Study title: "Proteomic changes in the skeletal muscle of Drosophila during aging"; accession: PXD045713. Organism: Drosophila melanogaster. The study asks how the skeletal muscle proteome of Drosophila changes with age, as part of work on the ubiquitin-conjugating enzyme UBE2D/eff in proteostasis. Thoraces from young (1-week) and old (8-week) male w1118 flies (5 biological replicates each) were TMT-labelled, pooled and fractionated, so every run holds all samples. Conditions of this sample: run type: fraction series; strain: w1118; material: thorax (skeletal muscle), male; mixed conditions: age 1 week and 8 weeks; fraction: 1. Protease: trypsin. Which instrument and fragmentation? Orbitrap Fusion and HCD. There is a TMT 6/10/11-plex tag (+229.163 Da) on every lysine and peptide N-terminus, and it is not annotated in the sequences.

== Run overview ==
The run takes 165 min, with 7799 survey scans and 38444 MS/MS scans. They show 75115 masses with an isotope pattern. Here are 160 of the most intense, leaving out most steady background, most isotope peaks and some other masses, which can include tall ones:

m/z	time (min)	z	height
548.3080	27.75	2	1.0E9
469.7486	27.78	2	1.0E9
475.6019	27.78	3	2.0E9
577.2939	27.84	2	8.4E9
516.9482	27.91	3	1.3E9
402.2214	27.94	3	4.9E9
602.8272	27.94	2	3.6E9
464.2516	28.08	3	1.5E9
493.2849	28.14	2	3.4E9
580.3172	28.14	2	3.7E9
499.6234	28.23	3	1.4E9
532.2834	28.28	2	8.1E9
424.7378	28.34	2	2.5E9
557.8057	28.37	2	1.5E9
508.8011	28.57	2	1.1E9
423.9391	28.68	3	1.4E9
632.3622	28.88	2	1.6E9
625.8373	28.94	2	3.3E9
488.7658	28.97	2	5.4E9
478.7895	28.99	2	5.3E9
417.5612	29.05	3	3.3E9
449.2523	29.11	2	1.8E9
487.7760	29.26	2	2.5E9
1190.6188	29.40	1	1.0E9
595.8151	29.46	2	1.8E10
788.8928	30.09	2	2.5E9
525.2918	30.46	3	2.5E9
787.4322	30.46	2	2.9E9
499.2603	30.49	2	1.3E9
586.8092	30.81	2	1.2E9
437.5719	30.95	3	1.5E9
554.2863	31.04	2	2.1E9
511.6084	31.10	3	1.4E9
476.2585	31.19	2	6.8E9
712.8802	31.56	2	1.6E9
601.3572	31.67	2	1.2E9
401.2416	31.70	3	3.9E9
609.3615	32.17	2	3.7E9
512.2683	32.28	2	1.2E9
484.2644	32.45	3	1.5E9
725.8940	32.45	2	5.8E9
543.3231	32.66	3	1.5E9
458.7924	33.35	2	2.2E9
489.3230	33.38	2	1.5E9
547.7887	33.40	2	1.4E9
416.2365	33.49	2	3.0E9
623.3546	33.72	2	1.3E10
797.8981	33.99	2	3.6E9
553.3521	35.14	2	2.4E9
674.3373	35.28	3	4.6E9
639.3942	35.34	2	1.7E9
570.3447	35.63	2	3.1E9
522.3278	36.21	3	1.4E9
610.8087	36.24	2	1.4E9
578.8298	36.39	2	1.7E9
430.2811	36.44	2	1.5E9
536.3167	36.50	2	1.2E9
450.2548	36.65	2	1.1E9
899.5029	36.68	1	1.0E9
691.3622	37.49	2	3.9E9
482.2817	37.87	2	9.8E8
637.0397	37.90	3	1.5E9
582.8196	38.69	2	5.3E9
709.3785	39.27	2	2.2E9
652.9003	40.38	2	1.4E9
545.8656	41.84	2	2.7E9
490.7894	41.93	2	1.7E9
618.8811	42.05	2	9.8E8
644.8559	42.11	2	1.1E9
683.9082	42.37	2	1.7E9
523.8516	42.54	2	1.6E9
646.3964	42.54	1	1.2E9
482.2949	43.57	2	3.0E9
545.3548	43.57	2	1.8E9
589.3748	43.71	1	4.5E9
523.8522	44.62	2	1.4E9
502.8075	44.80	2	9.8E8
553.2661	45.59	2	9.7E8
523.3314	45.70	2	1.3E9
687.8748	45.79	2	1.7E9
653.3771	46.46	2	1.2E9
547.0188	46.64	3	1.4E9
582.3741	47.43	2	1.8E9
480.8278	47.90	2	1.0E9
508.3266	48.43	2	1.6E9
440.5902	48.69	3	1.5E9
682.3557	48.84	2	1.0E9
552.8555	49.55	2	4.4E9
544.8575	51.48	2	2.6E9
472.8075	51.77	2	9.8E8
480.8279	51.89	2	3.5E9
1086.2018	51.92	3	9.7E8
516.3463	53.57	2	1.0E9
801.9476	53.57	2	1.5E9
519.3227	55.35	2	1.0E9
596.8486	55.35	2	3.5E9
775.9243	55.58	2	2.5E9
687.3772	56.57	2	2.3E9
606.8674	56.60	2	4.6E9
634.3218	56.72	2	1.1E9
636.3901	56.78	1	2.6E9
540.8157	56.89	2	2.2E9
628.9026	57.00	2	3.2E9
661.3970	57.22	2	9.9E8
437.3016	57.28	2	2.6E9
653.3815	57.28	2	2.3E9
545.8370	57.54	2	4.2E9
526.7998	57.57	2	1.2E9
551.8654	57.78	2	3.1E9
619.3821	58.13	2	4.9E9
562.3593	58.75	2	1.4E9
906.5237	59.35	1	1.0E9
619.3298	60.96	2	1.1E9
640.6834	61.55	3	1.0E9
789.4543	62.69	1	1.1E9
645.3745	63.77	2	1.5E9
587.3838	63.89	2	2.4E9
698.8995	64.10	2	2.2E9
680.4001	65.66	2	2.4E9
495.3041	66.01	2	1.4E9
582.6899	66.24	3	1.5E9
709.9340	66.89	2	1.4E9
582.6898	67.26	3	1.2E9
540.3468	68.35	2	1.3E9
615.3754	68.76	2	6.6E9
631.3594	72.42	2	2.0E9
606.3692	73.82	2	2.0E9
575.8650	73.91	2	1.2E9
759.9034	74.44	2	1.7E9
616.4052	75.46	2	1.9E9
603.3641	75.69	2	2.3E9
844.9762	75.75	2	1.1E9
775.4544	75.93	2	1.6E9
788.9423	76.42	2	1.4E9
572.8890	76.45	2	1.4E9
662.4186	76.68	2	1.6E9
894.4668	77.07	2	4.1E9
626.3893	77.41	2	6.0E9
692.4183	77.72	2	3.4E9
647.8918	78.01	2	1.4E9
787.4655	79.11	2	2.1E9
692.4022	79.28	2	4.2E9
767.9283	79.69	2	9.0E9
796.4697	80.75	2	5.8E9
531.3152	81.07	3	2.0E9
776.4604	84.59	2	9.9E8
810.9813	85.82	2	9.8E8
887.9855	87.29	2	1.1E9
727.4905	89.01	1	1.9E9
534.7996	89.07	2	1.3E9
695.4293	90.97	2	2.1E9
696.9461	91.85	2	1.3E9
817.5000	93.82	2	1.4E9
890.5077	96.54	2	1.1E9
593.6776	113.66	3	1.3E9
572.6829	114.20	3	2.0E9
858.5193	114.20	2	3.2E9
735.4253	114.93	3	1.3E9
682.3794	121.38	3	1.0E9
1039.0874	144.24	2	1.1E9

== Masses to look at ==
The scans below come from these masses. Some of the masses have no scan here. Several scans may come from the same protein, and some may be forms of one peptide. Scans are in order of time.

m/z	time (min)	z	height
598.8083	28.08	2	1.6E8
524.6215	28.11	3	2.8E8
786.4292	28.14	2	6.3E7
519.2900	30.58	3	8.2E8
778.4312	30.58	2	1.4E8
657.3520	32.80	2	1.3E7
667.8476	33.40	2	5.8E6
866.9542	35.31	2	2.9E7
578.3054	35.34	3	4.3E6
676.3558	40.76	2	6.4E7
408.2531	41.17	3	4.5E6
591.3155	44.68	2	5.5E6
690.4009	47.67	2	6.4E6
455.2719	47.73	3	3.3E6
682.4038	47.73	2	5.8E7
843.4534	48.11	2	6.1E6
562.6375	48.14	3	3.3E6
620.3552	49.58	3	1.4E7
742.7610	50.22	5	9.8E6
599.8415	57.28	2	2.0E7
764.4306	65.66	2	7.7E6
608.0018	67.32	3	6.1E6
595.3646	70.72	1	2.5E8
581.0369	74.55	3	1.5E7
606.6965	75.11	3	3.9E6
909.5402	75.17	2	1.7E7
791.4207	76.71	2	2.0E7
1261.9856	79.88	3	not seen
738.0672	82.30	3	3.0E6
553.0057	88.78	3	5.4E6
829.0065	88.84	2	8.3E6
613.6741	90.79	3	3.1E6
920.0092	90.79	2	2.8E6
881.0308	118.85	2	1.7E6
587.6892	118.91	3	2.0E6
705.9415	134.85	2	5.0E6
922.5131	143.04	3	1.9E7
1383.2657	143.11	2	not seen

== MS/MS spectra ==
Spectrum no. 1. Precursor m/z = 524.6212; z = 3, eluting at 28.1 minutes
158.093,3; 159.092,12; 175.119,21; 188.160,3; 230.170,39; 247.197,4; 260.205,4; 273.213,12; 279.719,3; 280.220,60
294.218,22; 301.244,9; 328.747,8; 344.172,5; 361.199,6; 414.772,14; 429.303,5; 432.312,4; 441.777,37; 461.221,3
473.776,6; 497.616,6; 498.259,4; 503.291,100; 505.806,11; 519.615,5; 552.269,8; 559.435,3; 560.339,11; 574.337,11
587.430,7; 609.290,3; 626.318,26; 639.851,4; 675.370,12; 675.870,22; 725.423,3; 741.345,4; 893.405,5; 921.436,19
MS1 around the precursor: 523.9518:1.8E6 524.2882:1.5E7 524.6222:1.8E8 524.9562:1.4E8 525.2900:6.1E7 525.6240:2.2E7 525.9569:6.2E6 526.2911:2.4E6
Matches:
1. KPM(+15.99)DQHWR: very high
Protein: Succinate dehydrogenase [ubiquinone] flavoprotein subunit, mitochondrial (SdhA, Q94523)
Fragment ions: y1-NH3 158.093; imm W 159.092; y1 175.119; cleaved tag 230.170; b1(2+) 294.218; y2-NH3 344.172; y2 361.199; b4(2+) 473.776; y3 498.259; precursor-CH4SO(3+) 503.291; a1 559.435; b1 587.430; y4-NH3 609.290; y4 626.318; y5 741.345; y7-CH4SO 921.436

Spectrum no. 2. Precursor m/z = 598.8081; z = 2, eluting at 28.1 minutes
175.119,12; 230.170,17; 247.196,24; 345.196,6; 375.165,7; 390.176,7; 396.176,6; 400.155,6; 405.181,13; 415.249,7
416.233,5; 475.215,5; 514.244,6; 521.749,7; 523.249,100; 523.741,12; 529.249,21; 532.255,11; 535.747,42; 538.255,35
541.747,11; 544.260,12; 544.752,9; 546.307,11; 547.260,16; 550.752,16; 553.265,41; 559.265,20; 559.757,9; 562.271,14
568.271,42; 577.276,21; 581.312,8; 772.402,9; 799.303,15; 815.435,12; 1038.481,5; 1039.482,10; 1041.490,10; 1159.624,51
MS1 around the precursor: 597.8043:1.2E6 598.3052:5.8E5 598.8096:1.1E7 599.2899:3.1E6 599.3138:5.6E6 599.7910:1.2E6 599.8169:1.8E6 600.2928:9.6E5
Matches:
1. GSATPEYSR: moderate
Protein: Caseinolytic protease chaperone subunit, isoform C (ClpX, A0A0B4LID7), if the peptide is right
Fragment ions: y1 175.119; cleaved tag 230.170; b4 546.307; b6 772.402

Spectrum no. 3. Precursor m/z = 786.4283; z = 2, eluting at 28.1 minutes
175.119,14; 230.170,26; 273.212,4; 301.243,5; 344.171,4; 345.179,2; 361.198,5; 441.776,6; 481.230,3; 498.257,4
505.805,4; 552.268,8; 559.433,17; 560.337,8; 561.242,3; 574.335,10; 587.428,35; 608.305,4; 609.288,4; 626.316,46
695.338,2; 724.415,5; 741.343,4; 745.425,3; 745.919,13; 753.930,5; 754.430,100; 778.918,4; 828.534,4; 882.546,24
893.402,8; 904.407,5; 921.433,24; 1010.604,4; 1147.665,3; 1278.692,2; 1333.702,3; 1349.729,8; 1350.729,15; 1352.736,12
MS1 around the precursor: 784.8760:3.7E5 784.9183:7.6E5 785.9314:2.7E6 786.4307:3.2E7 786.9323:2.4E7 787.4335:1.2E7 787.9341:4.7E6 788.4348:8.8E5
The same neutral mass as scan 1, at another charge and at about the same time. The peaks in common include that scan's b1, y1, y2, y3, y4 and y5.
Matches:
1. KPM(+15.99)DQHWR: very high
Protein: Succinate dehydrogenase [ubiquinone] flavoprotein subunit, mitochondrial (SdhA, Q94523)
Fragment ions: y1 175.119; cleaved tag 230.170; y2-NH3 344.171; y2 361.198; y3-NH3 481.230; y3 498.257; a1 559.433; b1 587.428; y4-H2O 608.305; y4-NH3 609.288; y4 626.316; y5 741.343; precursor-CH4SO(2+) 754.430; b4-CH4SO 882.546; y7-CH4SO 921.433; b5-CH4SO 1010.604; b6-CH4SO 1147.665

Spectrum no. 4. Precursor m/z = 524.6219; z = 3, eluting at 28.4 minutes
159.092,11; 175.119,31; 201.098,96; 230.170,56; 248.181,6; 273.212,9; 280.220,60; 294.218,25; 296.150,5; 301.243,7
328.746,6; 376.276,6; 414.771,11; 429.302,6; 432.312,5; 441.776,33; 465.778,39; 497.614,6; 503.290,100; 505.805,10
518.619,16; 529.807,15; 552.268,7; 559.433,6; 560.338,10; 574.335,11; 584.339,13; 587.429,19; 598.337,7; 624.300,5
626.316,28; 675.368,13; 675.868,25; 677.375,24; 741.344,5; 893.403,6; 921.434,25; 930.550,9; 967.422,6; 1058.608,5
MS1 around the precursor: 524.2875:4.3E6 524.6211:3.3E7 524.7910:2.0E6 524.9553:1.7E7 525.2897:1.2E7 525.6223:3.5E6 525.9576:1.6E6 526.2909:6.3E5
The same precursor as scan 1 and at about the same time. A modification may sit on another residue here, which would move the fragments between the two sites. The peaks in common include that scan's b1, b1(2+) and y1.
Matches:
1. KPMDQHW(+15.99)R: moderate
2. KPM(+15.99)DQHWR: very low
Protein: Succinate dehydrogenase [ubiquinone] flavoprotein subunit, mitochondrial (SdhA, Q94523)
Fragment ions for the first candidate: imm W 159.092; y1 175.119; cleaved tag 230.170; b1(2+) 294.218; b4(2+) 465.778; precursor-H2O(3+) 518.619; b5(2+) 529.807; a1 559.433; b1 587.429; b6(2+) 598.337; y4-H2O 624.300; b4 930.550; y7-H2O 967.422; b5 1058.608

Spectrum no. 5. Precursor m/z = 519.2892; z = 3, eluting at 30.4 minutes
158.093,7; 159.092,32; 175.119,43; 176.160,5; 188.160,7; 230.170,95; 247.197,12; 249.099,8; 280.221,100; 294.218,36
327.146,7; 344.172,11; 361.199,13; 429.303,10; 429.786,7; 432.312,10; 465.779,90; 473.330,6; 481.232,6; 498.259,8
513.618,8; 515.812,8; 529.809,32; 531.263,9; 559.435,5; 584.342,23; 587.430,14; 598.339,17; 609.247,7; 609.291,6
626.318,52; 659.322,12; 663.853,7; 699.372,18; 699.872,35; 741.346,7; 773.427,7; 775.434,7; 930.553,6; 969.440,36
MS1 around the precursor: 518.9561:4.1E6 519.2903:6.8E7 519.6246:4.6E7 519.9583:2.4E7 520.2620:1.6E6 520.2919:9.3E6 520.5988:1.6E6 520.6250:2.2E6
Compared with scan 1, this peptide measures about 16.00 Da lighter. The peaks in common include that scan's b1, b1(2+), y1, y2, y3, y4 and y5. Shifted by that mass, divided by the ion's charge: that scan's b4(2+) to 465.779.
Matches:
1. KPMDQHWR: very high
Protein: Succinate dehydrogenase [ubiquinone] flavoprotein subunit, mitochondrial (SdhA, Q94523)
Fragment ions: y1-NH3 158.093; imm W 159.092; y1 175.119; cleaved tag 230.170; b1(2+) 294.218; y2-NH3 344.172; y2 361.199; b4(2+) 465.779; y3-NH3 481.232; y3 498.259; precursor-NH3(3+) 513.618; b5(2+) 529.809; a1 559.435; b1 587.430; b6(2+) 598.339; internal-PMDQH 609.247; y4-NH3 609.291; y4 626.318; y5 741.346; b4 930.553; y7 969.440

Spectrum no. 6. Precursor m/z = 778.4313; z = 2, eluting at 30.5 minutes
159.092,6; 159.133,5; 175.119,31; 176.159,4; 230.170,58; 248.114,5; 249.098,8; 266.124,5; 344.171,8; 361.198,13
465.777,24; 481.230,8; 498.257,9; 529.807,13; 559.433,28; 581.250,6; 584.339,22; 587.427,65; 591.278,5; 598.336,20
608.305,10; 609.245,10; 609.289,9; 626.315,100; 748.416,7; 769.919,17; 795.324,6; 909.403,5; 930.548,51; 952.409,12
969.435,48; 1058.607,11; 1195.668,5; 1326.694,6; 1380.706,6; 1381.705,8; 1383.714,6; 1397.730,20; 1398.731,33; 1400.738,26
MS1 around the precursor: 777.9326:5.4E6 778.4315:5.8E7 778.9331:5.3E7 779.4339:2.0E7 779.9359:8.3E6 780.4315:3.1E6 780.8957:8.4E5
Same neutral mass as scan 5, in a different charge state and at about the same time. Recurring here: that scan's b4(2+), b5(2+), b6(2+), y1, y2, y3, y4 and y7.
Matches:
1. KPMDQHWR: very high
Protein: Succinate dehydrogenase [ubiquinone] flavoprotein subunit, mitochondrial (SdhA, Q94523)
Fragment ions: imm W 159.092; y1 175.119; cleaved tag 230.170; internal-QH 266.124; y2-NH3 344.171; y2 361.198; b4(2+) 465.777; y3-NH3 481.230; y3 498.257; b5(2+) 529.807; a1 559.433; b1 587.427; b6(2+) 598.336; y4-H2O 608.305; internal-PMDQH 609.245; y4-NH3 609.289; y4 626.315; precursor-NH3(2+) 769.919; internal-PMDQHW 795.324; b4 930.548; y7-NH3 952.409; y7 969.435; b5 1058.607; b6 1195.668

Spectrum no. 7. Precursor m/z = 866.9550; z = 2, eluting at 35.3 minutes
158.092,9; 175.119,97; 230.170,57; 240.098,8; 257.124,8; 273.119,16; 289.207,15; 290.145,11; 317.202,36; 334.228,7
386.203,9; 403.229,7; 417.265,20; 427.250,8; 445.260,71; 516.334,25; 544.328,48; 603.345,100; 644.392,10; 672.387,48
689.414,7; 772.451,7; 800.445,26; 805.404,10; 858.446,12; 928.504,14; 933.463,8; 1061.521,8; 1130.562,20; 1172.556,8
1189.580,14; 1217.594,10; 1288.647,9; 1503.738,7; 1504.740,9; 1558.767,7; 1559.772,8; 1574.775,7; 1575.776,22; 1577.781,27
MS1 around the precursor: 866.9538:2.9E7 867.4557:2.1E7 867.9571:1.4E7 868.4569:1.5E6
Matches:
1. SQVQQQSDSLIDR: very high
Protein: Muscle-specific protein 300 kDa (Msp300, M9MRD1)
Fragment ions: y1-NH3 158.092; y1 175.119; cleaved tag 230.170; internal-QQ 257.124; y2-NH3 273.119; a1 289.207; y2 290.145; b1 317.202; y3-NH3 386.203; y3 403.229; a2 417.265; b2-H2O 427.250; b2 445.260; a3 516.334; b3 544.328; y5 603.345; a4 644.392; b4 672.387; a5 772.451; b5 800.445; y7 805.404; precursor-NH3(2+) 858.446; b6 928.504; y8 933.463; y9 1061.521; b8 1130.562; y10-NH3 1172.556; y10 1189.580; b9 1217.594; y11 1288.647

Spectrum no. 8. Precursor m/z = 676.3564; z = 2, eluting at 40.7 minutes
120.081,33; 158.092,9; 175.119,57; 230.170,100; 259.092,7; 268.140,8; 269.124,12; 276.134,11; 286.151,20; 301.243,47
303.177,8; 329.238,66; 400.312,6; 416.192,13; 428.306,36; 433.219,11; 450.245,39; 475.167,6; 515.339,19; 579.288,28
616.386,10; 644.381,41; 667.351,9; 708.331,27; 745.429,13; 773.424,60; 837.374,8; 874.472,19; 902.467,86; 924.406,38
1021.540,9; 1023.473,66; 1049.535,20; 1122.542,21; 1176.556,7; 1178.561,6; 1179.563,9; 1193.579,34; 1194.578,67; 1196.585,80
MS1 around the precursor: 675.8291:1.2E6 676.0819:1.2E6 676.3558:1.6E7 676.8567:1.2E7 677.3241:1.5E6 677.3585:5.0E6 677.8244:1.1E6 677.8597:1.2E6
Matches:
1. VVSEEEFQR: very high
Protein: Muscle-specific protein 300 kDa (Msp300, M9MRD1)
Fragment ions: imm F 120.081; y1-NH3 158.092; y1 175.119; cleaved tag 230.170; internal-EE 259.092; internal-FQ 276.134; y2-NH3 286.151; a1 301.243; y2 303.177; b1 329.238; a2 400.312; b2 428.306; y3-NH3 433.219; y3 450.245; internal-SEEE 475.167; b3 515.339; y4 579.288; a4 616.386; b4 644.381; precursor-H2O(2+) 667.351; y5 708.331; a5 745.429; b5 773.424; y6 837.374; a6 874.472; b6 902.467; y7 924.406; a7 1021.540; y8 1023.473; b7 1049.535

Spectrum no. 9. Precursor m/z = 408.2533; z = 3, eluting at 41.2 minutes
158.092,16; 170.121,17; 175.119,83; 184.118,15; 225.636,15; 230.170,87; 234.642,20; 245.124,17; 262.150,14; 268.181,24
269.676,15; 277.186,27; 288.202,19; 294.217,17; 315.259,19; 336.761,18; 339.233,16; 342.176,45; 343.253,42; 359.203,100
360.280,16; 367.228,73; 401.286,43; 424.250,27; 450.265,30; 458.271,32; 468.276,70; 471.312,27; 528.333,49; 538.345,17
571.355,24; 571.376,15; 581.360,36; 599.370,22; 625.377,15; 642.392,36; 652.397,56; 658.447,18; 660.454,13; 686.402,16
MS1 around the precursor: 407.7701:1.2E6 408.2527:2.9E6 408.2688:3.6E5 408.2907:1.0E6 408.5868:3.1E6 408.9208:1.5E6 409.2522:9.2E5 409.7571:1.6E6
Matches:
1. HTLALVPSR: very high
Protein: HECT and RLD domain containing E3 ubiquitin ligase 4, isoform C (Herc4, E8NHA2)
Fragment ions: y1-NH3 158.092; y1 175.119; b1(2+) 184.118; b2-H2O(2+) 225.636; cleaved tag 230.170; b2(2+) 234.642; y2-NH3 245.124; y2 262.150; a1 339.233; y3-NH3 342.176; y3 359.203; b1 367.228; b2-H2O 450.265; y4 458.271; b2 468.276; y5 571.355; b3 581.360; y6 642.392; b4 652.397

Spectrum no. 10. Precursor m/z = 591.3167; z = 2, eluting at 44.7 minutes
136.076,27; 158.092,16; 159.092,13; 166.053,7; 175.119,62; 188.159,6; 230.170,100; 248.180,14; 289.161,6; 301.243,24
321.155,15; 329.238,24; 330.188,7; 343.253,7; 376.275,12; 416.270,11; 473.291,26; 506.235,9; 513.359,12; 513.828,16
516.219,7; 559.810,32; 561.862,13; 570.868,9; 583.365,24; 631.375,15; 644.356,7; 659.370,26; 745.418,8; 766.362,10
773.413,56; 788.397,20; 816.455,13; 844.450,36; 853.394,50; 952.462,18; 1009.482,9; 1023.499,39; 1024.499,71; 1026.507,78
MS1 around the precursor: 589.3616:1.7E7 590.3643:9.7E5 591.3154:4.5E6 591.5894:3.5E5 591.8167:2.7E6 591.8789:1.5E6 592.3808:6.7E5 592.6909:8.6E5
Matches:
1. VSGWNAYR: very high
Protein: Muscle-specific protein 300 kDa (Msp300, M9MRD1)
Fragment ions: imm Y 136.076; y1-NH3 158.092; imm W 159.092; y1 175.119; cleaved tag 230.170; a1 301.243; y2-NH3 321.155; b1 329.238; b2 416.270; b3 473.291; y4-NH3 506.235; a4 631.375; b4 659.370; a5 745.418; y6 766.362; b5 773.413; a6 816.455; b6 844.450; y7 853.394

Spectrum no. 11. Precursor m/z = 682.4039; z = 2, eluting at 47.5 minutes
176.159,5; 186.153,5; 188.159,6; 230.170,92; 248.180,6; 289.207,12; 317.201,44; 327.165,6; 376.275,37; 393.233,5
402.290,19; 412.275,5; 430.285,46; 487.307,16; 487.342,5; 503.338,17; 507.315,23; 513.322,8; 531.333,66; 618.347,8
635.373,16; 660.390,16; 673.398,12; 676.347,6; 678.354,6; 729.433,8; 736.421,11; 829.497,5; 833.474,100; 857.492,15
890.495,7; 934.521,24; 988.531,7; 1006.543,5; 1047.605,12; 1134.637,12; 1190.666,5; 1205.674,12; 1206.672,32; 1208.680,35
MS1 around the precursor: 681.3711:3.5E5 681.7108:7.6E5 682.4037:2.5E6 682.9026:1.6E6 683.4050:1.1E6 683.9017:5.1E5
Matches:
1. SLTPTQMK: very high
Protein: Muscle-specific protein 300 kDa (Msp300, M9MRD1)
Fragment ions: cleaved tag 230.170; a1 289.207; b1 317.201; internal-PTQ 327.165; y1 376.275; a2 402.290; b2-H2O 412.275; b2 430.285; a3 503.338; y2 507.315; b3-H2O 513.322; b3 531.333; y3-NH3 618.347; y3 635.373; precursor-H2O(2+) 673.398; b5 729.433; y4 736.421; a6 829.497; y5 833.474; b6 857.492; y6 934.521; b7 988.531; y7 1047.605

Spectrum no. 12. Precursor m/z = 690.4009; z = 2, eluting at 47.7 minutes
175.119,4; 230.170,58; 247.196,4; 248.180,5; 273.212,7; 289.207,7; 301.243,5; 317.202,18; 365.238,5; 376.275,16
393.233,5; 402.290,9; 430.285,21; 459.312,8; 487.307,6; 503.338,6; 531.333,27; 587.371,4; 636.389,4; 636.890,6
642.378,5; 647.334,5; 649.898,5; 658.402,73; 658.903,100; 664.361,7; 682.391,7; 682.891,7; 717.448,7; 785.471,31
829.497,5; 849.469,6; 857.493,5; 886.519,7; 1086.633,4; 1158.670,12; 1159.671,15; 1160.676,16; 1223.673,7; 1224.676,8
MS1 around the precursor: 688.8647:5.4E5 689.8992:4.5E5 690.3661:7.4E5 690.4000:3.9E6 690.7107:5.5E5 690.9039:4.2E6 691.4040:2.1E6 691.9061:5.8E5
Relative to scan 11, the neutral mass is about 15.99 Da heavier. The peaks in common include scan 11's b1, b2, b3, b6 and y1. Moved by the same mass: that scan's y5 to 849.469.
Matches:
1. SLTPTQM(+15.99)K: very high
Protein: Muscle-specific protein 300 kDa (Msp300, M9MRD1)
Fragment ions: cleaved tag 230.170; a1 289.207; b1 317.202; y1 376.275; a2 402.290; b2 430.285; y2-CH4SO 459.312; a3 503.338; b3 531.333; y3-CH4SO 587.371; precursor-CH4SO(2+) 658.402; precursor-CH4SO(2+) iso1 658.903; y5-CH4SO 785.471; a6 829.497; y5 849.469; b6 857.493; y6-CH4SO 886.519

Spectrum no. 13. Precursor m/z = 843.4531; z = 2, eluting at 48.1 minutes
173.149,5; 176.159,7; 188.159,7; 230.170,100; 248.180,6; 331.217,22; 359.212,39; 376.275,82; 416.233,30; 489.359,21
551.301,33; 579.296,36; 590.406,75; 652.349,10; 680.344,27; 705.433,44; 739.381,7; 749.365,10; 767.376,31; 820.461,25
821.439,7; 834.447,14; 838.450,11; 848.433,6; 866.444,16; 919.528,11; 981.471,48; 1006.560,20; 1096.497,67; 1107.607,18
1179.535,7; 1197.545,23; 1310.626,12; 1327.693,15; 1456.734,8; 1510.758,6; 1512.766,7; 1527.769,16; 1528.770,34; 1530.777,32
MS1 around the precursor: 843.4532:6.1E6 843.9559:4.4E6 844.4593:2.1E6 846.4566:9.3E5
Matches:
1. EGYTSVDDTIK: very high
Protein: HECT and RLD domain containing E3 ubiquitin ligase 4, isoform C (Herc4, E8NHA2)
Fragment ions: cleaved tag 230.170; a1 331.217; b1 359.212; y1 376.275; b2 416.233; y2 489.359; a3 551.301; b3 579.296; y3 590.406; a4 652.349; b4 680.344; y4 705.433; a5 739.381; b5-H2O 749.365; b5 767.376; y5 820.461; precursor-H2O(2+) 834.447; a6 838.450; b6-H2O 848.433; b6 866.444; y6 919.528; b7 981.471; y7 1006.560; b8 1096.497; y8 1107.607; b9-H2O 1179.535; b9 1197.545; b10 1310.626; y10 1327.693

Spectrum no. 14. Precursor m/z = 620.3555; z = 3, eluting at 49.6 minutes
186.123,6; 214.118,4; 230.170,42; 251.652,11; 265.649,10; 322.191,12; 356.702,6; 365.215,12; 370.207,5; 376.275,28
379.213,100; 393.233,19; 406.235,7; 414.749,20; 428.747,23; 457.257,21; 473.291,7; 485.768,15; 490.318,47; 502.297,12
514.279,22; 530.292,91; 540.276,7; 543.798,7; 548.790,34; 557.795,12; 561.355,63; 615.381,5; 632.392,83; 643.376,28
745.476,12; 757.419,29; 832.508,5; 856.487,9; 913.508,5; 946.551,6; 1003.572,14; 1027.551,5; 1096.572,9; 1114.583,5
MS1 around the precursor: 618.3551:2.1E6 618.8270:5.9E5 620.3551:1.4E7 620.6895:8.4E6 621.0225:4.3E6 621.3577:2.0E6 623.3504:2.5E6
Matches:
1. YHINVGGGSIAANK: very high
Protein: Nicalin (CG4972, Q8MZ34)
Fragment ions: internal-NV-CO 186.123; internal-NV 214.118; cleaved tag 230.170; b2(2+) 265.649; b3(2+) 322.191; b4-H2O(2+) 370.207; y1 376.275; b4(2+) 379.213; b1 393.233; y11(3+) 406.235; b5(2+) 428.747; b6(2+) 457.257; y2-NH3 473.291; b7(2+) 485.768; y2 490.318; b8(2+) 514.279; b2 530.292; b9-H2O(2+) 548.790; b9(2+) 557.795; y3 561.355; a3 615.381; y4 632.392; b3 643.376; y5 745.476; b4 757.419; y6 832.508; b5 856.487; b6 913.508; y8 946.551; y9 1003.572; b8 1027.551; b9-H2O 1096.572; b9 1114.583

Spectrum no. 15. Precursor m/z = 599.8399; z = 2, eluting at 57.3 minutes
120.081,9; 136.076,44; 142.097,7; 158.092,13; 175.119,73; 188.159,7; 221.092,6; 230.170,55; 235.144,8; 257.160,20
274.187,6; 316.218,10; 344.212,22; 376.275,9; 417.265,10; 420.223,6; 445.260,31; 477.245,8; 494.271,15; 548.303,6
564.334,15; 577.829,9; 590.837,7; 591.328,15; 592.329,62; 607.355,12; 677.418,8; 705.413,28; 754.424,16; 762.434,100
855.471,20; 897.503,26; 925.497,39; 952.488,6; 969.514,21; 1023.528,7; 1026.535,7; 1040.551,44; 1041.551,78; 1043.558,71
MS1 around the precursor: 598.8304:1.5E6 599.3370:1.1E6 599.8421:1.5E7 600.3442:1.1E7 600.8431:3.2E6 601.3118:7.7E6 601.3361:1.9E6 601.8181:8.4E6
Matches:
1. NTFIGYVR: very high
Protein: Angiotensin-converting enzyme (Ance-5, Q95U59)
Fragment ions: imm F 120.081; imm Y 136.076; y1-NH3 158.092; y1 175.119; internal-GY 221.092; cleaved tag 230.170; y2-NH3 257.160; y2 274.187; a1 316.218; b1 344.212; a2 417.265; y3-NH3 420.223; b2 445.260; y4-NH3 477.245; y4 494.271; a3 564.334; precursor-H2O(2+) 590.837; precursor-NH3(2+) 591.328; b3 592.329; y5 607.355; a4 677.418; b4 705.413; y6 754.424; b5 762.434; y7 855.471; a6 897.503; b6 925.497

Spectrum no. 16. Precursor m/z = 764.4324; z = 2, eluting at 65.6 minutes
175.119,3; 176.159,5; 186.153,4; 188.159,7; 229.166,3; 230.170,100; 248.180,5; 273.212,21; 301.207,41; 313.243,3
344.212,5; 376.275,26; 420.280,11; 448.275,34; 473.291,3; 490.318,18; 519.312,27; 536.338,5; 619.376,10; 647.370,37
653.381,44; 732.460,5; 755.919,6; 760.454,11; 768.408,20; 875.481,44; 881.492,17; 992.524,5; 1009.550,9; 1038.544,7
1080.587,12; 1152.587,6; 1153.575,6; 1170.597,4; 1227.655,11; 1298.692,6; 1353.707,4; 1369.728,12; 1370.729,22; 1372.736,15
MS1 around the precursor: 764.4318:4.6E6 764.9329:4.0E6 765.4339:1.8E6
Matches:
1. AFAQLDYNK: very high
Protein: Protein HGH1 homolog (CG6073, Q9VBG6)
Fragment ions: cleaved tag 230.170; a1 273.212; b1 301.207; y1 376.275; a2 420.280; b2 448.275; y2-NH3 473.291; y2 490.318; b3 519.312; a4 619.376; b4 647.370; y3 653.381; a5 732.460; precursor-NH3(2+) 755.919; b5 760.454; y4 768.408; b6 875.481; y5 881.492; y6-NH3 992.524; y6 1009.550; b7 1038.544; y7 1080.587; b8 1152.587; y8 1227.655

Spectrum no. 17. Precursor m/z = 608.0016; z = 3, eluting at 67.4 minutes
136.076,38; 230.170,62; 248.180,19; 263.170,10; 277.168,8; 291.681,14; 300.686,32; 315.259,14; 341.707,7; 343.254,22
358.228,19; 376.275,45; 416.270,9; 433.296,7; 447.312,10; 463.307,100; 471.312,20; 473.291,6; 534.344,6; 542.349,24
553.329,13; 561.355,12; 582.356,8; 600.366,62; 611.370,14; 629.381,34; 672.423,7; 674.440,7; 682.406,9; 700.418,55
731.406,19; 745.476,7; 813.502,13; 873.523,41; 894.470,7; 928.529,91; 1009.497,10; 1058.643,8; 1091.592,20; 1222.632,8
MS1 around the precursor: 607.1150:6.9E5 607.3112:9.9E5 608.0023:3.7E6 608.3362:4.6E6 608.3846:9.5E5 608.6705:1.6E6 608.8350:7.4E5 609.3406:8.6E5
Matches:
1. QLASAIDYMHSK: very high
Protein: Uncharacterized protein, isoform B (Dmel\CG4945, A1ZAH6)
Fragment ions: imm Y 136.076; cleaved tag 230.170; y3-H2O(2+) 291.681; y3(2+) 300.686; b1 358.228; y1 376.275; y2 463.307; b2 471.312; b3 542.349; y3-H2O 582.356; y3 600.366; b4-H2O 611.370; b4 629.381; a5 672.423; b5-H2O 682.406; b5 700.418; y4 731.406; b6 813.502; y5 894.470; b7 928.529; y6 1009.497; b8 1091.592; b9 1222.632

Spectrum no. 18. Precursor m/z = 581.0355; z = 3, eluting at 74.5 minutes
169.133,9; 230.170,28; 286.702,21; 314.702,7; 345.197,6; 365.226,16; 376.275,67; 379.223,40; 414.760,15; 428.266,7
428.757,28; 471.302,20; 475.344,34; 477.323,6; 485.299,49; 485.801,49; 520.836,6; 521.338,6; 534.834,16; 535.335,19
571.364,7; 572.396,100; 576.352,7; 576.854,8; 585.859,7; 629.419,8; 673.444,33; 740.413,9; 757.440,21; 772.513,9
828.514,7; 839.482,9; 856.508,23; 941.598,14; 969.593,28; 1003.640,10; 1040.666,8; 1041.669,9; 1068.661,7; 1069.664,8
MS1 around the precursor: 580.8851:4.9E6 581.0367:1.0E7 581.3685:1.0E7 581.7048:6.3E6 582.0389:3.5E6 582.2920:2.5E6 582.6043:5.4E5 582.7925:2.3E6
Matches:
1. RLEEVLVTPVK: very high
Protein: Angiotensin-converting enzyme (Ance-5, Q95U59)
Fragment ions: cleaved tag 230.170; y3(2+) 286.702; b3(2+) 314.702; y1 376.275; b4(2+) 379.223; b5(2+) 428.757; y2 475.344; b6(2+) 485.299; b6(2+) iso1 485.801; b7(2+) 534.834; b7(2+) iso1 535.335; y3 572.396; b8-H2O(2+) 576.352; b8-H2O(2+) iso1 576.854; y4 673.444; b4-NH3 740.413; b4 757.440; y5 772.513; a5 828.514; b5-NH3 839.482; b5 856.508; a6 941.598; b6 969.593; a7 1040.666; a7 iso1 1041.669; b7 1068.661; b7 iso1 1069.664

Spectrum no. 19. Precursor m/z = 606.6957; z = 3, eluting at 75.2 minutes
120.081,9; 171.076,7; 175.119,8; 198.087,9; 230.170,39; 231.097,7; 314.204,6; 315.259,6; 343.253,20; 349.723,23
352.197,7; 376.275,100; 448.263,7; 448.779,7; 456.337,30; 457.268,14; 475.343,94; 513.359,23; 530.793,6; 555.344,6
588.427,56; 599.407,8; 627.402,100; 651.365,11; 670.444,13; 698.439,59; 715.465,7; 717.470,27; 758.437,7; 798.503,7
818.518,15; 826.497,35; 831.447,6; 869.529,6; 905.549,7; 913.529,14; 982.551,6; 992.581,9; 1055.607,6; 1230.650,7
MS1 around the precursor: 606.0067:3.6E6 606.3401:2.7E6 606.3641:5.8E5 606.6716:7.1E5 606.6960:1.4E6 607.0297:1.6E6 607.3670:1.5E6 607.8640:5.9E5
Matches:
1. LLGNAQSSTELVK: very high
Protein: Muscle-specific protein 300 kDa (Msp300, M9MRD1)
Fragment ions: cleaved tag 230.170; internal-TE 231.097; a1 315.259; b1 343.253; y1 376.275; b2 456.337; y2 475.343; b3 513.359; y3 588.427; a4 599.407; b4 627.402; a5 670.444; b5 698.439; y4 717.470; a6 798.503; y5 818.518; b6 826.497; y6 905.549; b7 913.529; b8-H2O 982.551; y7 992.581; b10 1230.650

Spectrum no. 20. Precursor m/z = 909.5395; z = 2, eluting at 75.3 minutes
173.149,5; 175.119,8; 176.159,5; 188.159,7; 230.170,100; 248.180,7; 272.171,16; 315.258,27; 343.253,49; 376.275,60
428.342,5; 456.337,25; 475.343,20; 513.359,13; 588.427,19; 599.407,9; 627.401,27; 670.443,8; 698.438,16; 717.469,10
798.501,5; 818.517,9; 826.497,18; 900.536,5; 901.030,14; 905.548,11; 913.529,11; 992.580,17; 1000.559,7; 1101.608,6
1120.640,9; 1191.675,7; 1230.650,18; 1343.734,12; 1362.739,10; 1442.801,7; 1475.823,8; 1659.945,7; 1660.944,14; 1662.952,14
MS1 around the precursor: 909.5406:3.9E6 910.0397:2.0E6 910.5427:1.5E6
The same neutral mass as scan 19, in a different charge state and at about the same time. Shared peaks include that scan's b10, y1, y2, y3, y4, y5, y6 and y7.
Matches:
1. LLGNAQSSTELVK: very high
Protein: Muscle-specific protein 300 kDa (Msp300, M9MRD1)
Fragment ions: cleaved tag 230.170; a1 315.258; b1 343.253; y1 376.275; a2 428.342; b2 456.337; y2 475.343; b3 513.359; y3 588.427; a4 599.407; b4 627.401; a5 670.443; b5 698.438; y4 717.469; a6 798.501; y5 818.517; b6 826.497; precursor-H2O(2+) 900.536; precursor-NH3(2+) 901.030; y6 905.548; b7 913.529; y7 992.580; b8 1000.559; b9 1101.608; y8 1120.640; y9 1191.675; b10 1230.650; b11 1343.734; y11 1362.739; b12 1442.801; y12 1475.823

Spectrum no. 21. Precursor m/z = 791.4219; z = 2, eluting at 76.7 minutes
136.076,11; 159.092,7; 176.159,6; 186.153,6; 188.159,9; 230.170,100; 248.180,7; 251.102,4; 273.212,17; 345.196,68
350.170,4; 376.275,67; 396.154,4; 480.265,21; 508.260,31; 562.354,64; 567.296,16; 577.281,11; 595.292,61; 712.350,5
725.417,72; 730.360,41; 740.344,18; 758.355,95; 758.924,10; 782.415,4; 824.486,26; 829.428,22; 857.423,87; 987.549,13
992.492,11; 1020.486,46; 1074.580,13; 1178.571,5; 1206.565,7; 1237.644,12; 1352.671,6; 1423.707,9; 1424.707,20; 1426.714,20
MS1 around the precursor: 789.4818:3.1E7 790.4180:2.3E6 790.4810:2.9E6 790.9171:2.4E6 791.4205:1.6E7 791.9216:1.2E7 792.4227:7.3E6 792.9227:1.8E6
Matches:
1. DYSYVYWK: very high
Protein: Paramyosin, isoform E (Prm, M9NDM6)
Fragment ions: imm Y 136.076; imm W 159.092; cleaved tag 230.170; internal-YS 251.102; b1 345.196; internal-SYV 350.170; y1 376.275; a2 480.265; b2 508.260; y2 562.354; a3 567.296; b3-H2O 577.281; b3 595.292; y3 725.417; a4 730.360; b4-H2O 740.344; b4 758.355; precursor-H2O(2+) 782.415; y4 824.486; a5 829.428; b5 857.423; y5 987.549; a6 992.492; b6 1020.486; y6 1074.580; a7 1178.571; b7 1206.565; y7 1237.644

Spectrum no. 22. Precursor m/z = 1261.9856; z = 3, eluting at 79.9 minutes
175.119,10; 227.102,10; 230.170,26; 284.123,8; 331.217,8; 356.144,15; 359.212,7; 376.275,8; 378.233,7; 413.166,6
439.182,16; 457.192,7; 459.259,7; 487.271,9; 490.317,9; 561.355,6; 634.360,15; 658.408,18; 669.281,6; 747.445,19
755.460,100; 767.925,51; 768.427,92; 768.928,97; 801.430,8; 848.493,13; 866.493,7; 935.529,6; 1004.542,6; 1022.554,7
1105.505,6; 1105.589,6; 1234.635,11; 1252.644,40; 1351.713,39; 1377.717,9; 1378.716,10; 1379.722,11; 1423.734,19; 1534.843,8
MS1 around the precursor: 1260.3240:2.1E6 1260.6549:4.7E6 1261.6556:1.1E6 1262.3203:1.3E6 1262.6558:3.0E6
Matches:
1. TTTTITSSTEVPEETLVQNVPADEQQPPANK: high
Protein: Muscle-specific protein 300 kDa (Msp300, M9MRD1)
Fragment ions: internal-PE 227.102; cleaved tag 230.170; internal-PAD 284.123; b1 331.217; internal-PEE 356.144; y1 376.275; y5(2+) 378.233; internal-PADE 413.166; internal-PEET 457.192; y2 490.317; y3 561.355; b4 634.360; y4 658.408; internal-PADEQQ 669.281; b5 747.445; y5 755.460; b6 848.493; y6-NH3 866.493; b7 935.529; b8-H2O 1004.542; b8 1022.554; b9-H2O 1105.589; b10-H2O 1234.635; b10 1252.644; b11 1351.713; y11 1423.734

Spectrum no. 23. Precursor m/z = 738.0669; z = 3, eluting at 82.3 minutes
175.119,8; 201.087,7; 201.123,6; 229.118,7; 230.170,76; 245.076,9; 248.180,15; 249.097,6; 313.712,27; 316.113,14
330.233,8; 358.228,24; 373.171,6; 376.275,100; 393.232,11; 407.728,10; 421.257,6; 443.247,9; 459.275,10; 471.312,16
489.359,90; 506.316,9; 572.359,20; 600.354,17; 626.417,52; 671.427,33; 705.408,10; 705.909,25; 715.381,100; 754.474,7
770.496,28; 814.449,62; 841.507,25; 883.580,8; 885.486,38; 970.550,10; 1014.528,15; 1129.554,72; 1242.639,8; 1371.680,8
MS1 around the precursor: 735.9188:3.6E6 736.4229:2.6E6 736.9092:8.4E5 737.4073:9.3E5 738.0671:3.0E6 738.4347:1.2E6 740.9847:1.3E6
Matches:
1. QIEDVAEDLESQHLK: very high
Protein: Gastrulation defective protein 1 homolog (CG5543, Q9W1J3)
Fragment ions: internal-AE 201.087; internal-DL-CO 201.123; internal-DL 229.118; cleaved tag 230.170; internal-ED 245.076; y3(2+) 313.712; internal-AED 316.113; a1 330.233; b1 358.228; y1 376.275; y5(2+) 421.257; b2 471.312; y2 489.359; a3 572.359; b3 600.354; y3 626.417; b4 715.381; y4 754.474; b5 814.449; y5 841.507; b6 885.486; y6 970.550; b7 1014.528; b8 1129.554; b9 1242.639; b10 1371.680

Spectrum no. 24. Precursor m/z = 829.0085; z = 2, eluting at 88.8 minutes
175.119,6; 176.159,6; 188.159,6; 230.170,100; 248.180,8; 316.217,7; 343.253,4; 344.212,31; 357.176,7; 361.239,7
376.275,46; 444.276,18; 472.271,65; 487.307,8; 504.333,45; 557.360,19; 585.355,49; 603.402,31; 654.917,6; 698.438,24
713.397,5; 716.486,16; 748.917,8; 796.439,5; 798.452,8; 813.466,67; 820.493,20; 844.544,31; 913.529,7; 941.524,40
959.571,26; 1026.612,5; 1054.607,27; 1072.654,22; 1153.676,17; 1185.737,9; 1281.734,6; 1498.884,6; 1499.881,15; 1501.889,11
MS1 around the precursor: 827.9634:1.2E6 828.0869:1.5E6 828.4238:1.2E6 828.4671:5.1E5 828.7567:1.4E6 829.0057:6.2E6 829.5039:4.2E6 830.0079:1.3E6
Matches:
1. NQIIDQLVQK: very high
Protein: Protein vav (Vav, Q9NHV9)
Fragment ions: cleaved tag 230.170; a1 316.217; b1 344.212; internal-IDQ 357.176; y1 376.275; a2 444.276; b2 472.271; y2-NH3 487.307; y2 504.333; a3 557.360; b3 585.355; y3 603.402; b4 698.438; y4 716.486; b5-NH3 796.439; b5 813.466; precursor-NH3(2+) 820.493; y5 844.544; a6 913.529; b6 941.524; y6 959.571; a7 1026.612; b7 1054.607; y7 1072.654; b8 1153.676; y8 1185.737; b9 1281.734

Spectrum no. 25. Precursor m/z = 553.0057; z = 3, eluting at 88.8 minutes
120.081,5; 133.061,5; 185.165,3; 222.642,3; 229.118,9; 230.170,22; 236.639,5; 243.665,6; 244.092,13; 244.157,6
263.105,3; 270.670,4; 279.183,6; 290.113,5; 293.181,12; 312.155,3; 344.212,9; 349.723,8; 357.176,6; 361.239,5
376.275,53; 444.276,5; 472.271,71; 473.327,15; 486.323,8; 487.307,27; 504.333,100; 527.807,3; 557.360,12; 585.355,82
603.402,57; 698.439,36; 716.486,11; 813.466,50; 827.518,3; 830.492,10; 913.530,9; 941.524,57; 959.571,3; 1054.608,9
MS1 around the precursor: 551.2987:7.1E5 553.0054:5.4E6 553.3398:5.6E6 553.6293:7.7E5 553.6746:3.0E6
Same neutral mass as scan 24, at another charge and at about the same time. Shared peaks include scan 24's b5, b6, b7, y1, y2, y3, y4 and y6.
Matches:
1. NQIIDQLVQK: very high
Protein: Protein vav (Vav, Q9NHV9)
Fragment ions: internal-ID 229.118; cleaved tag 230.170; internal-DQ 244.092; y2-NH3(2+) 244.157; b1 344.212; internal-IDQ 357.176; y1 376.275; a2 444.276; b2 472.271; y2-H2O 486.323; y2-NH3 487.307; y2 504.333; a3 557.360; b3 585.355; y3 603.402; b4 698.439; y4 716.486; b5 813.466; y5-NH3 827.518; a6 913.530; b6 941.524; y6 959.571; b7 1054.608

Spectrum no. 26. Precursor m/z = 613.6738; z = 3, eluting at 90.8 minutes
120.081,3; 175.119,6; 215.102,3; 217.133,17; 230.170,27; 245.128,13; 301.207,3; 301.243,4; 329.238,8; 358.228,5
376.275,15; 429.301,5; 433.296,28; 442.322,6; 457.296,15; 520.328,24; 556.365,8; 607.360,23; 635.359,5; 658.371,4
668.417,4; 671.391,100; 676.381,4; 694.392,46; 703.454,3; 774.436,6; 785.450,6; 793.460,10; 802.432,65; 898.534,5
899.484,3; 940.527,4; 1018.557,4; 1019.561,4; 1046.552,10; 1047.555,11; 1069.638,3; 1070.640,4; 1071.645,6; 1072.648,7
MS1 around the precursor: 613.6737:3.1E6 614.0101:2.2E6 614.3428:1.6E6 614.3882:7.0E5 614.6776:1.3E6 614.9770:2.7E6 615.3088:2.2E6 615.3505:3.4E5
Matches:
1. AGVVDMPFVSSSGK: very high
Protein: LD42035p (Dmel\CG5126, Q9VPY7)
Fragment ions: imm F 120.081; internal-VD 215.102; internal-PF-CO 217.133; cleaved tag 230.170; internal-PF 245.128; b1 301.207; b2 358.228; y1 376.275; a3 429.301; y2 433.296; b3 457.296; y3 520.328; b4 556.365; y4 607.360; b5 671.391; y5-H2O 676.381; y5 694.392; a6 774.436; y6 793.460; b6 802.432; b7 899.484; y7 940.527; a8 1018.557; y8-H2O 1019.561; b8 1046.552; b8 iso1 1047.555

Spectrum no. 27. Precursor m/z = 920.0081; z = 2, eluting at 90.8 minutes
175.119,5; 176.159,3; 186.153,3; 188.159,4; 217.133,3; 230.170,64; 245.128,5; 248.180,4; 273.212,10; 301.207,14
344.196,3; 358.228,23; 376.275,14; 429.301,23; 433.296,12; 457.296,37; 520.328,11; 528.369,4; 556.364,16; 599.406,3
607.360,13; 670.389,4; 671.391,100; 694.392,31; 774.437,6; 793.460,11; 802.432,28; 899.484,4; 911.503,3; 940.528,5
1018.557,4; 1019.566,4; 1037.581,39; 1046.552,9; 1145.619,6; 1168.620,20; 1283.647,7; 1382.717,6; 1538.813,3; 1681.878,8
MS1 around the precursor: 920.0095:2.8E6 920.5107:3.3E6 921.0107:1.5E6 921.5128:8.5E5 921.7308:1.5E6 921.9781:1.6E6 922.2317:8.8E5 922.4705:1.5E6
Same neutral mass as scan 26, at another charge and at about the same time. Recurring here: scan 26's b8, y1, y2, y3, y4, y5, y6 and y7.
Matches:
1. AGVVDMPFVSSSGK: very high
Protein: LD42035p (Dmel\CG5126, Q9VPY7)
Fragment ions: internal-PF-CO 217.133; cleaved tag 230.170; internal-PF 245.128; a1 273.212; b1 301.207; internal-PFV 344.196; b2 358.228; y1 376.275; a3 429.301; y2 433.296; b3 457.296; y3 520.328; a4 528.369; b4 556.364; y4 607.360; b5 671.391; y5 694.392; a6 774.437; y6 793.460; b6 802.432; b7 899.484; y7 940.528; a8 1018.557; y8-H2O 1019.566; y8 1037.581; b8 1046.552; b9 1145.619; y9 1168.620; y10 1283.647; y11 1382.717; y13 1538.813

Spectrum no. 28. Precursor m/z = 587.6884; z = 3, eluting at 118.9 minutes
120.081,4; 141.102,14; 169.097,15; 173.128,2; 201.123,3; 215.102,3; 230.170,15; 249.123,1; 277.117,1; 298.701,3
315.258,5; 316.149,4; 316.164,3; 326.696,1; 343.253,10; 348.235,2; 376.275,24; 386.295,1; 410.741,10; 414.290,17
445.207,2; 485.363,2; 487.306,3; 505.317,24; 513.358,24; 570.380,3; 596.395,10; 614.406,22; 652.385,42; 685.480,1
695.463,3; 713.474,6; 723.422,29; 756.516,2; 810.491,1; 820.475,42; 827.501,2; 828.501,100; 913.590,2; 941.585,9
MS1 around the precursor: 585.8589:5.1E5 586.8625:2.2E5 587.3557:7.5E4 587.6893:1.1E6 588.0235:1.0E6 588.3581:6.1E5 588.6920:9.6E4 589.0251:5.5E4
Matches:
1. IAVTVDIPAFEK: very high
Protein: N-acyl-aliphatic-L-amino acid amidohydrolase (CG6726, Q7JUX5)
Fragment ions: imm F 120.081; internal-PA-CO 141.102; internal-PA 169.097; internal-VT-CO 173.128; internal-VT 201.123; internal-VD 215.102; cleaved tag 230.170; internal-FE-CO 249.123; internal-FE 277.117; a1 315.258; internal-TVD 316.149; internal-PAF 316.164; y3(2+) 326.696; b1 343.253; y1 376.275; a2 386.295; y5(2+) 410.741; b2 414.290; internal-PAFE 445.207; a3 485.363; y2-H2O 487.306; y2 505.317; b3 513.358; b4-H2O 596.395; b4 614.406; y3 652.385; a5 685.480; b5-H2O 695.463; b5 713.474; y4 723.422; b6-H2O 810.491; y5 820.475; b6 828.501; a7 913.590; b7 941.585

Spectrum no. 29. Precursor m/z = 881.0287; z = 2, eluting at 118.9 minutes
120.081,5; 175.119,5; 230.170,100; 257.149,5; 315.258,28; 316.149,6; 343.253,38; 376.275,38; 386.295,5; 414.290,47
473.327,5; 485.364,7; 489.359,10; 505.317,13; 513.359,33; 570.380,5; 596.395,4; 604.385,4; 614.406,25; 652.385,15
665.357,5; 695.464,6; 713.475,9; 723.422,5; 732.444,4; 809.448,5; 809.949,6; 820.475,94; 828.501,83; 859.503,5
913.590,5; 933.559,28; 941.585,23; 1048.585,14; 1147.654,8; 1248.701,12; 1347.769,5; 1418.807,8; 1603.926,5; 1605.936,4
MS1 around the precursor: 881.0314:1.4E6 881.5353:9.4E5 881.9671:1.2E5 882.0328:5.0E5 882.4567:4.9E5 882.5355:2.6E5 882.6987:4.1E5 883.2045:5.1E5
Same neutral mass as scan 28, in a different charge state and at about the same time. Recurring here: that scan's b5, b6, b7, y1, y2, y3, y4 and y5.
Matches:
1. IAVTVDIPAFEK: very high
Protein: N-acyl-aliphatic-L-amino acid amidohydrolase (CG6726, Q7JUX5)
Fragment ions: imm F 120.081; cleaved tag 230.170; a1 315.258; internal-TVD 316.149; b1 343.253; y1 376.275; a2 386.295; b2 414.290; a3 485.364; y2 505.317; b3 513.359; b4-H2O 596.395; b4 614.406; y3 652.385; b5-H2O 695.464; b5 713.475; y4 723.422; y5 820.475; b6 828.501; a7 913.590; y6 933.559; b7 941.585; y7 1048.585; y8 1147.654; y9 1248.701; y10 1347.769; y11 1418.807

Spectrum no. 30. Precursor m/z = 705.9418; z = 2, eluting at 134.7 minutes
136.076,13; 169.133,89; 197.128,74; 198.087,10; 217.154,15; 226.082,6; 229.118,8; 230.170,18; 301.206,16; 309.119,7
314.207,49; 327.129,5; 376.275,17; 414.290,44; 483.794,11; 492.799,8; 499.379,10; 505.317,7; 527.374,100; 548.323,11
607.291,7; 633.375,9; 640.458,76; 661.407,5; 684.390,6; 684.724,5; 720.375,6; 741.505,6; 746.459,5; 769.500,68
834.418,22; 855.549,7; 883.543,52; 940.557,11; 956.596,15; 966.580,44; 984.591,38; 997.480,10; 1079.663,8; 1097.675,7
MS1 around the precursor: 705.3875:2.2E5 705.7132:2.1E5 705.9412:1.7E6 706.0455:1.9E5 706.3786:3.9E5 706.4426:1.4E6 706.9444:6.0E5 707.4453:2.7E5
Matches:
1. ALIIENTLPVV: very high
Protein: Nuclear pore complex protein Nup75 (Nup75, A1YK02)
Fragment ions: internal-PV-CO 169.133; internal-PV 197.128; y2 217.154; cleaved tag 230.170; b1 301.206; y3 314.207; b2 414.290; a3 499.379; b3 527.374; b4 640.458; a5 741.505; b5 769.500; a6 855.549; b6 883.543; a7 956.596; b7-H2O 966.580; b7 984.591; b8-H2O 1079.663; b8 1097.675
Further peaks fit a co-eluting peptide: DDFLNYMLQLQEK (3+), giving y1 376.275; y2 505.317; b3 607.291; y3 633.375; b4 720.375; y4 746.459; b5 834.418; b6 997.480

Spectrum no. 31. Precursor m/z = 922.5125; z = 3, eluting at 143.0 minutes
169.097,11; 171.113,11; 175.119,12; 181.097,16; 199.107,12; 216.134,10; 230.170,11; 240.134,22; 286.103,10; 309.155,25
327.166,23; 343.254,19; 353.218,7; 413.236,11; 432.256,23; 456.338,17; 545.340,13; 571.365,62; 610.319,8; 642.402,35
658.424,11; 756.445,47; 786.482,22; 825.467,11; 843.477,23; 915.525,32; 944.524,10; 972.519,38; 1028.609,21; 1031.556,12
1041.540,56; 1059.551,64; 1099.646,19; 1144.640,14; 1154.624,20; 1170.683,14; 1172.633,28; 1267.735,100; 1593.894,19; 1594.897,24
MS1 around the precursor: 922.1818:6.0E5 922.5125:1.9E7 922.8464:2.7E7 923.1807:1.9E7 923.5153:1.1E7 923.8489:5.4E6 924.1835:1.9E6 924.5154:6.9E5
Matches:
1. LLDANSESLPTQPAAIEQLLGSLR: very high
Protein: Muscle-specific protein 300 kDa (Msp300, M9MRD1)
Fragment ions: internal-PA 169.097; internal-LG 171.113; y1 175.119; internal-PT-H2O 181.097; internal-PT 199.107; cleaved tag 230.170; internal-PAA 240.134; internal-PTQ-H2O 309.155; internal-PTQ 327.166; b1 343.254; internal-PAAI 353.218; y4 432.256; b2 456.338; y5 545.340; b3 571.365; internal-PAAIEQ 610.319; b4 642.402; y6 658.424; b5 756.445; y7 786.482; b6-H2O 825.467; b6 843.477; y8 915.525; a7 944.524; b7 972.519; y9 1028.609; a8 1031.556; b8-H2O 1041.540; b8 1059.551; y10 1099.646; a9 1144.640; b9-H2O 1154.624; y11 1170.683; b9 1172.633; y12 1267.735; y15 1593.894; y15 iso1 1594.897

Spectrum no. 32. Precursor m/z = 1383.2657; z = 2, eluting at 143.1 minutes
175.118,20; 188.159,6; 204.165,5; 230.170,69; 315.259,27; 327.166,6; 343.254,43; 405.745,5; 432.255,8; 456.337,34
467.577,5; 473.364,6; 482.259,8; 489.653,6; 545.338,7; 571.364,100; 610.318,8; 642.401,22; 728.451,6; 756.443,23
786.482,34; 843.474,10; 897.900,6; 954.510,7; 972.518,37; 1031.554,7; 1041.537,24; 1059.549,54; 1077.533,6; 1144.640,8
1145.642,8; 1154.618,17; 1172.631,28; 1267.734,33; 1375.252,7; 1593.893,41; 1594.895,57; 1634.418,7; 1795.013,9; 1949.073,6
Same neutral mass as scan 31, in a different charge state and at about the same time. The peaks in common include that scan's b8, b9, y1, y4, y5, y7, y12 and y15.
Matches:
1. LLDANSESLPTQPAAIEQLLGSLR: very high
Protein: Muscle-specific protein 300 kDa (Msp300, M9MRD1)
Fragment ions: y1 175.118; cleaved tag 230.170; a1 315.259; internal-PTQ 327.166; b1 343.254; y4 432.255; b2 456.337; internal-PAAIE 482.259; y5 545.338; b3 571.364; internal-PAAIEQ 610.318; b4 642.401; a5 728.451; b5 756.443; y7 786.482; b6 843.474; b7-H2O 954.510; b7 972.518; a8 1031.554; b8-H2O 1041.537; b8 1059.549; a9 1144.640; a9 iso1 1145.642; b9-H2O 1154.618; b9 1172.631; y12 1267.734; y15 1593.893; y15 iso1 1594.895

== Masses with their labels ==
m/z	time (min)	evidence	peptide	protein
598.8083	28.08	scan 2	GSATPEYSR (uncertain)	ClpX, if the peptide is right
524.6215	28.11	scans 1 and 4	KPM(+15.99)DQHWR	SdhA
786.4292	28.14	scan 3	KPM(+15.99)DQHWR	SdhA
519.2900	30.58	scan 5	KPMDQHWR	SdhA
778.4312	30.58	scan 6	KPMDQHWR	SdhA
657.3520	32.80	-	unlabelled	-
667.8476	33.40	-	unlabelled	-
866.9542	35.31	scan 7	SQVQQQSDSLIDR	Msp300
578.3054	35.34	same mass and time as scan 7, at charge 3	SQVQQQSDSLIDR	Msp300
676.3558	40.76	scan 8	VVSEEEFQR	Msp300
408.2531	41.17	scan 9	HTLALVPSR	Herc4
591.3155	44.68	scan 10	VSGWNAYR	Msp300
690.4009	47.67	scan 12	SLTPTQM(+15.99)K	Msp300
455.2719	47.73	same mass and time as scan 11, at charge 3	SLTPTQMK	Msp300
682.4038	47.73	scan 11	SLTPTQMK	Msp300
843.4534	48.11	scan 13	EGYTSVDDTIK	Herc4
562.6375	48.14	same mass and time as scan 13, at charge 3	EGYTSVDDTIK	Herc4
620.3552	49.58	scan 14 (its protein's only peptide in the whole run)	YHINVGGGSIAANK	Nicalin (Q8MZ34) (rests on one peptide)
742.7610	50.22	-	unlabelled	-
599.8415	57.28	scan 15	NTFIGYVR	Ance-5
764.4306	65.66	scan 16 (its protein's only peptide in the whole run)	AFAQLDYNK	CG6073 (rests on one peptide)
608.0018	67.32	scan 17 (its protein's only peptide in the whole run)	QLASAIDYMHSK	Uncharacterized protein, isoform B (A1ZAH6) (rests on one peptide)
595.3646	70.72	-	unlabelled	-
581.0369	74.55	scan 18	RLEEVLVTPVK	Ance-5
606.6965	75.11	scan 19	LLGNAQSSTELVK	Msp300
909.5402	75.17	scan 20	LLGNAQSSTELVK	Msp300
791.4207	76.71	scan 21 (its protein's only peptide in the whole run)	DYSYVYWK	Prm (rests on one peptide)
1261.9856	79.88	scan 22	TTTTITSSTEVPEETLVQNVPADEQQPPANK	Msp300
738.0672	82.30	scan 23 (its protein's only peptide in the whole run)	QIEDVAEDLESQHLK	CG5543 (rests on one peptide)
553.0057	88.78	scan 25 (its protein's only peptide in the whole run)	NQIIDQLVQK	Vav (rests on one peptide)
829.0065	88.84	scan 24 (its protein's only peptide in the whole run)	NQIIDQLVQK	Vav (rests on one peptide)
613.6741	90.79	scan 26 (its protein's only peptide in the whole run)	AGVVDMPFVSSSGK	LD42035p (Q9VPY7) (rests on one peptide)
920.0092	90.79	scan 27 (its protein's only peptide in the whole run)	AGVVDMPFVSSSGK	LD42035p (Q9VPY7) (rests on one peptide)
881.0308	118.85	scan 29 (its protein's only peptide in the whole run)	IAVTVDIPAFEK	N-acyl-aliphatic-L-amino acid amidohydrolase (Q7JUX5) (rests on one peptide)
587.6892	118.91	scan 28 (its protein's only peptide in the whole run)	IAVTVDIPAFEK	N-acyl-aliphatic-L-amino acid amidohydrolase (Q7JUX5) (rests on one peptide)
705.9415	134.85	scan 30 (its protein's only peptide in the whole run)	ALIIENTLPVV	Nup75 (rests on one peptide)
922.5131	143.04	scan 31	LLDANSESLPTQPAAIEQLLGSLR	Msp300
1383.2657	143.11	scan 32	LLDANSESLPTQPAAIEQLLGSLR	Msp300

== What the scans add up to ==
- Scans 7, 8, 10, 11, 12, 19, 20, 22, 31 and 32: 7 peptides of Muscle-specific protein 300 kDa (Msp300, M9MRD1). These scans cover residues 8015-8022, 8941-8949, 9175-9205, 11176-11183, 11308-11331, 11474-11486 and 11927-11939 of its 12345 residues.
- Scans 9 and 13: 2 peptides of HECT and RLD domain containing E3 ubiquitin ligase 4, isoform C (Herc4, E8NHA2). These scans cover residues 318-326 and 966-976 of its 1062 residues.
- Scans 15 and 18: 2 peptides of Angiotensin-converting enzyme (Ance-5, Q95U59). These scans cover residues 190-197 and 301-311 of its 628 residues.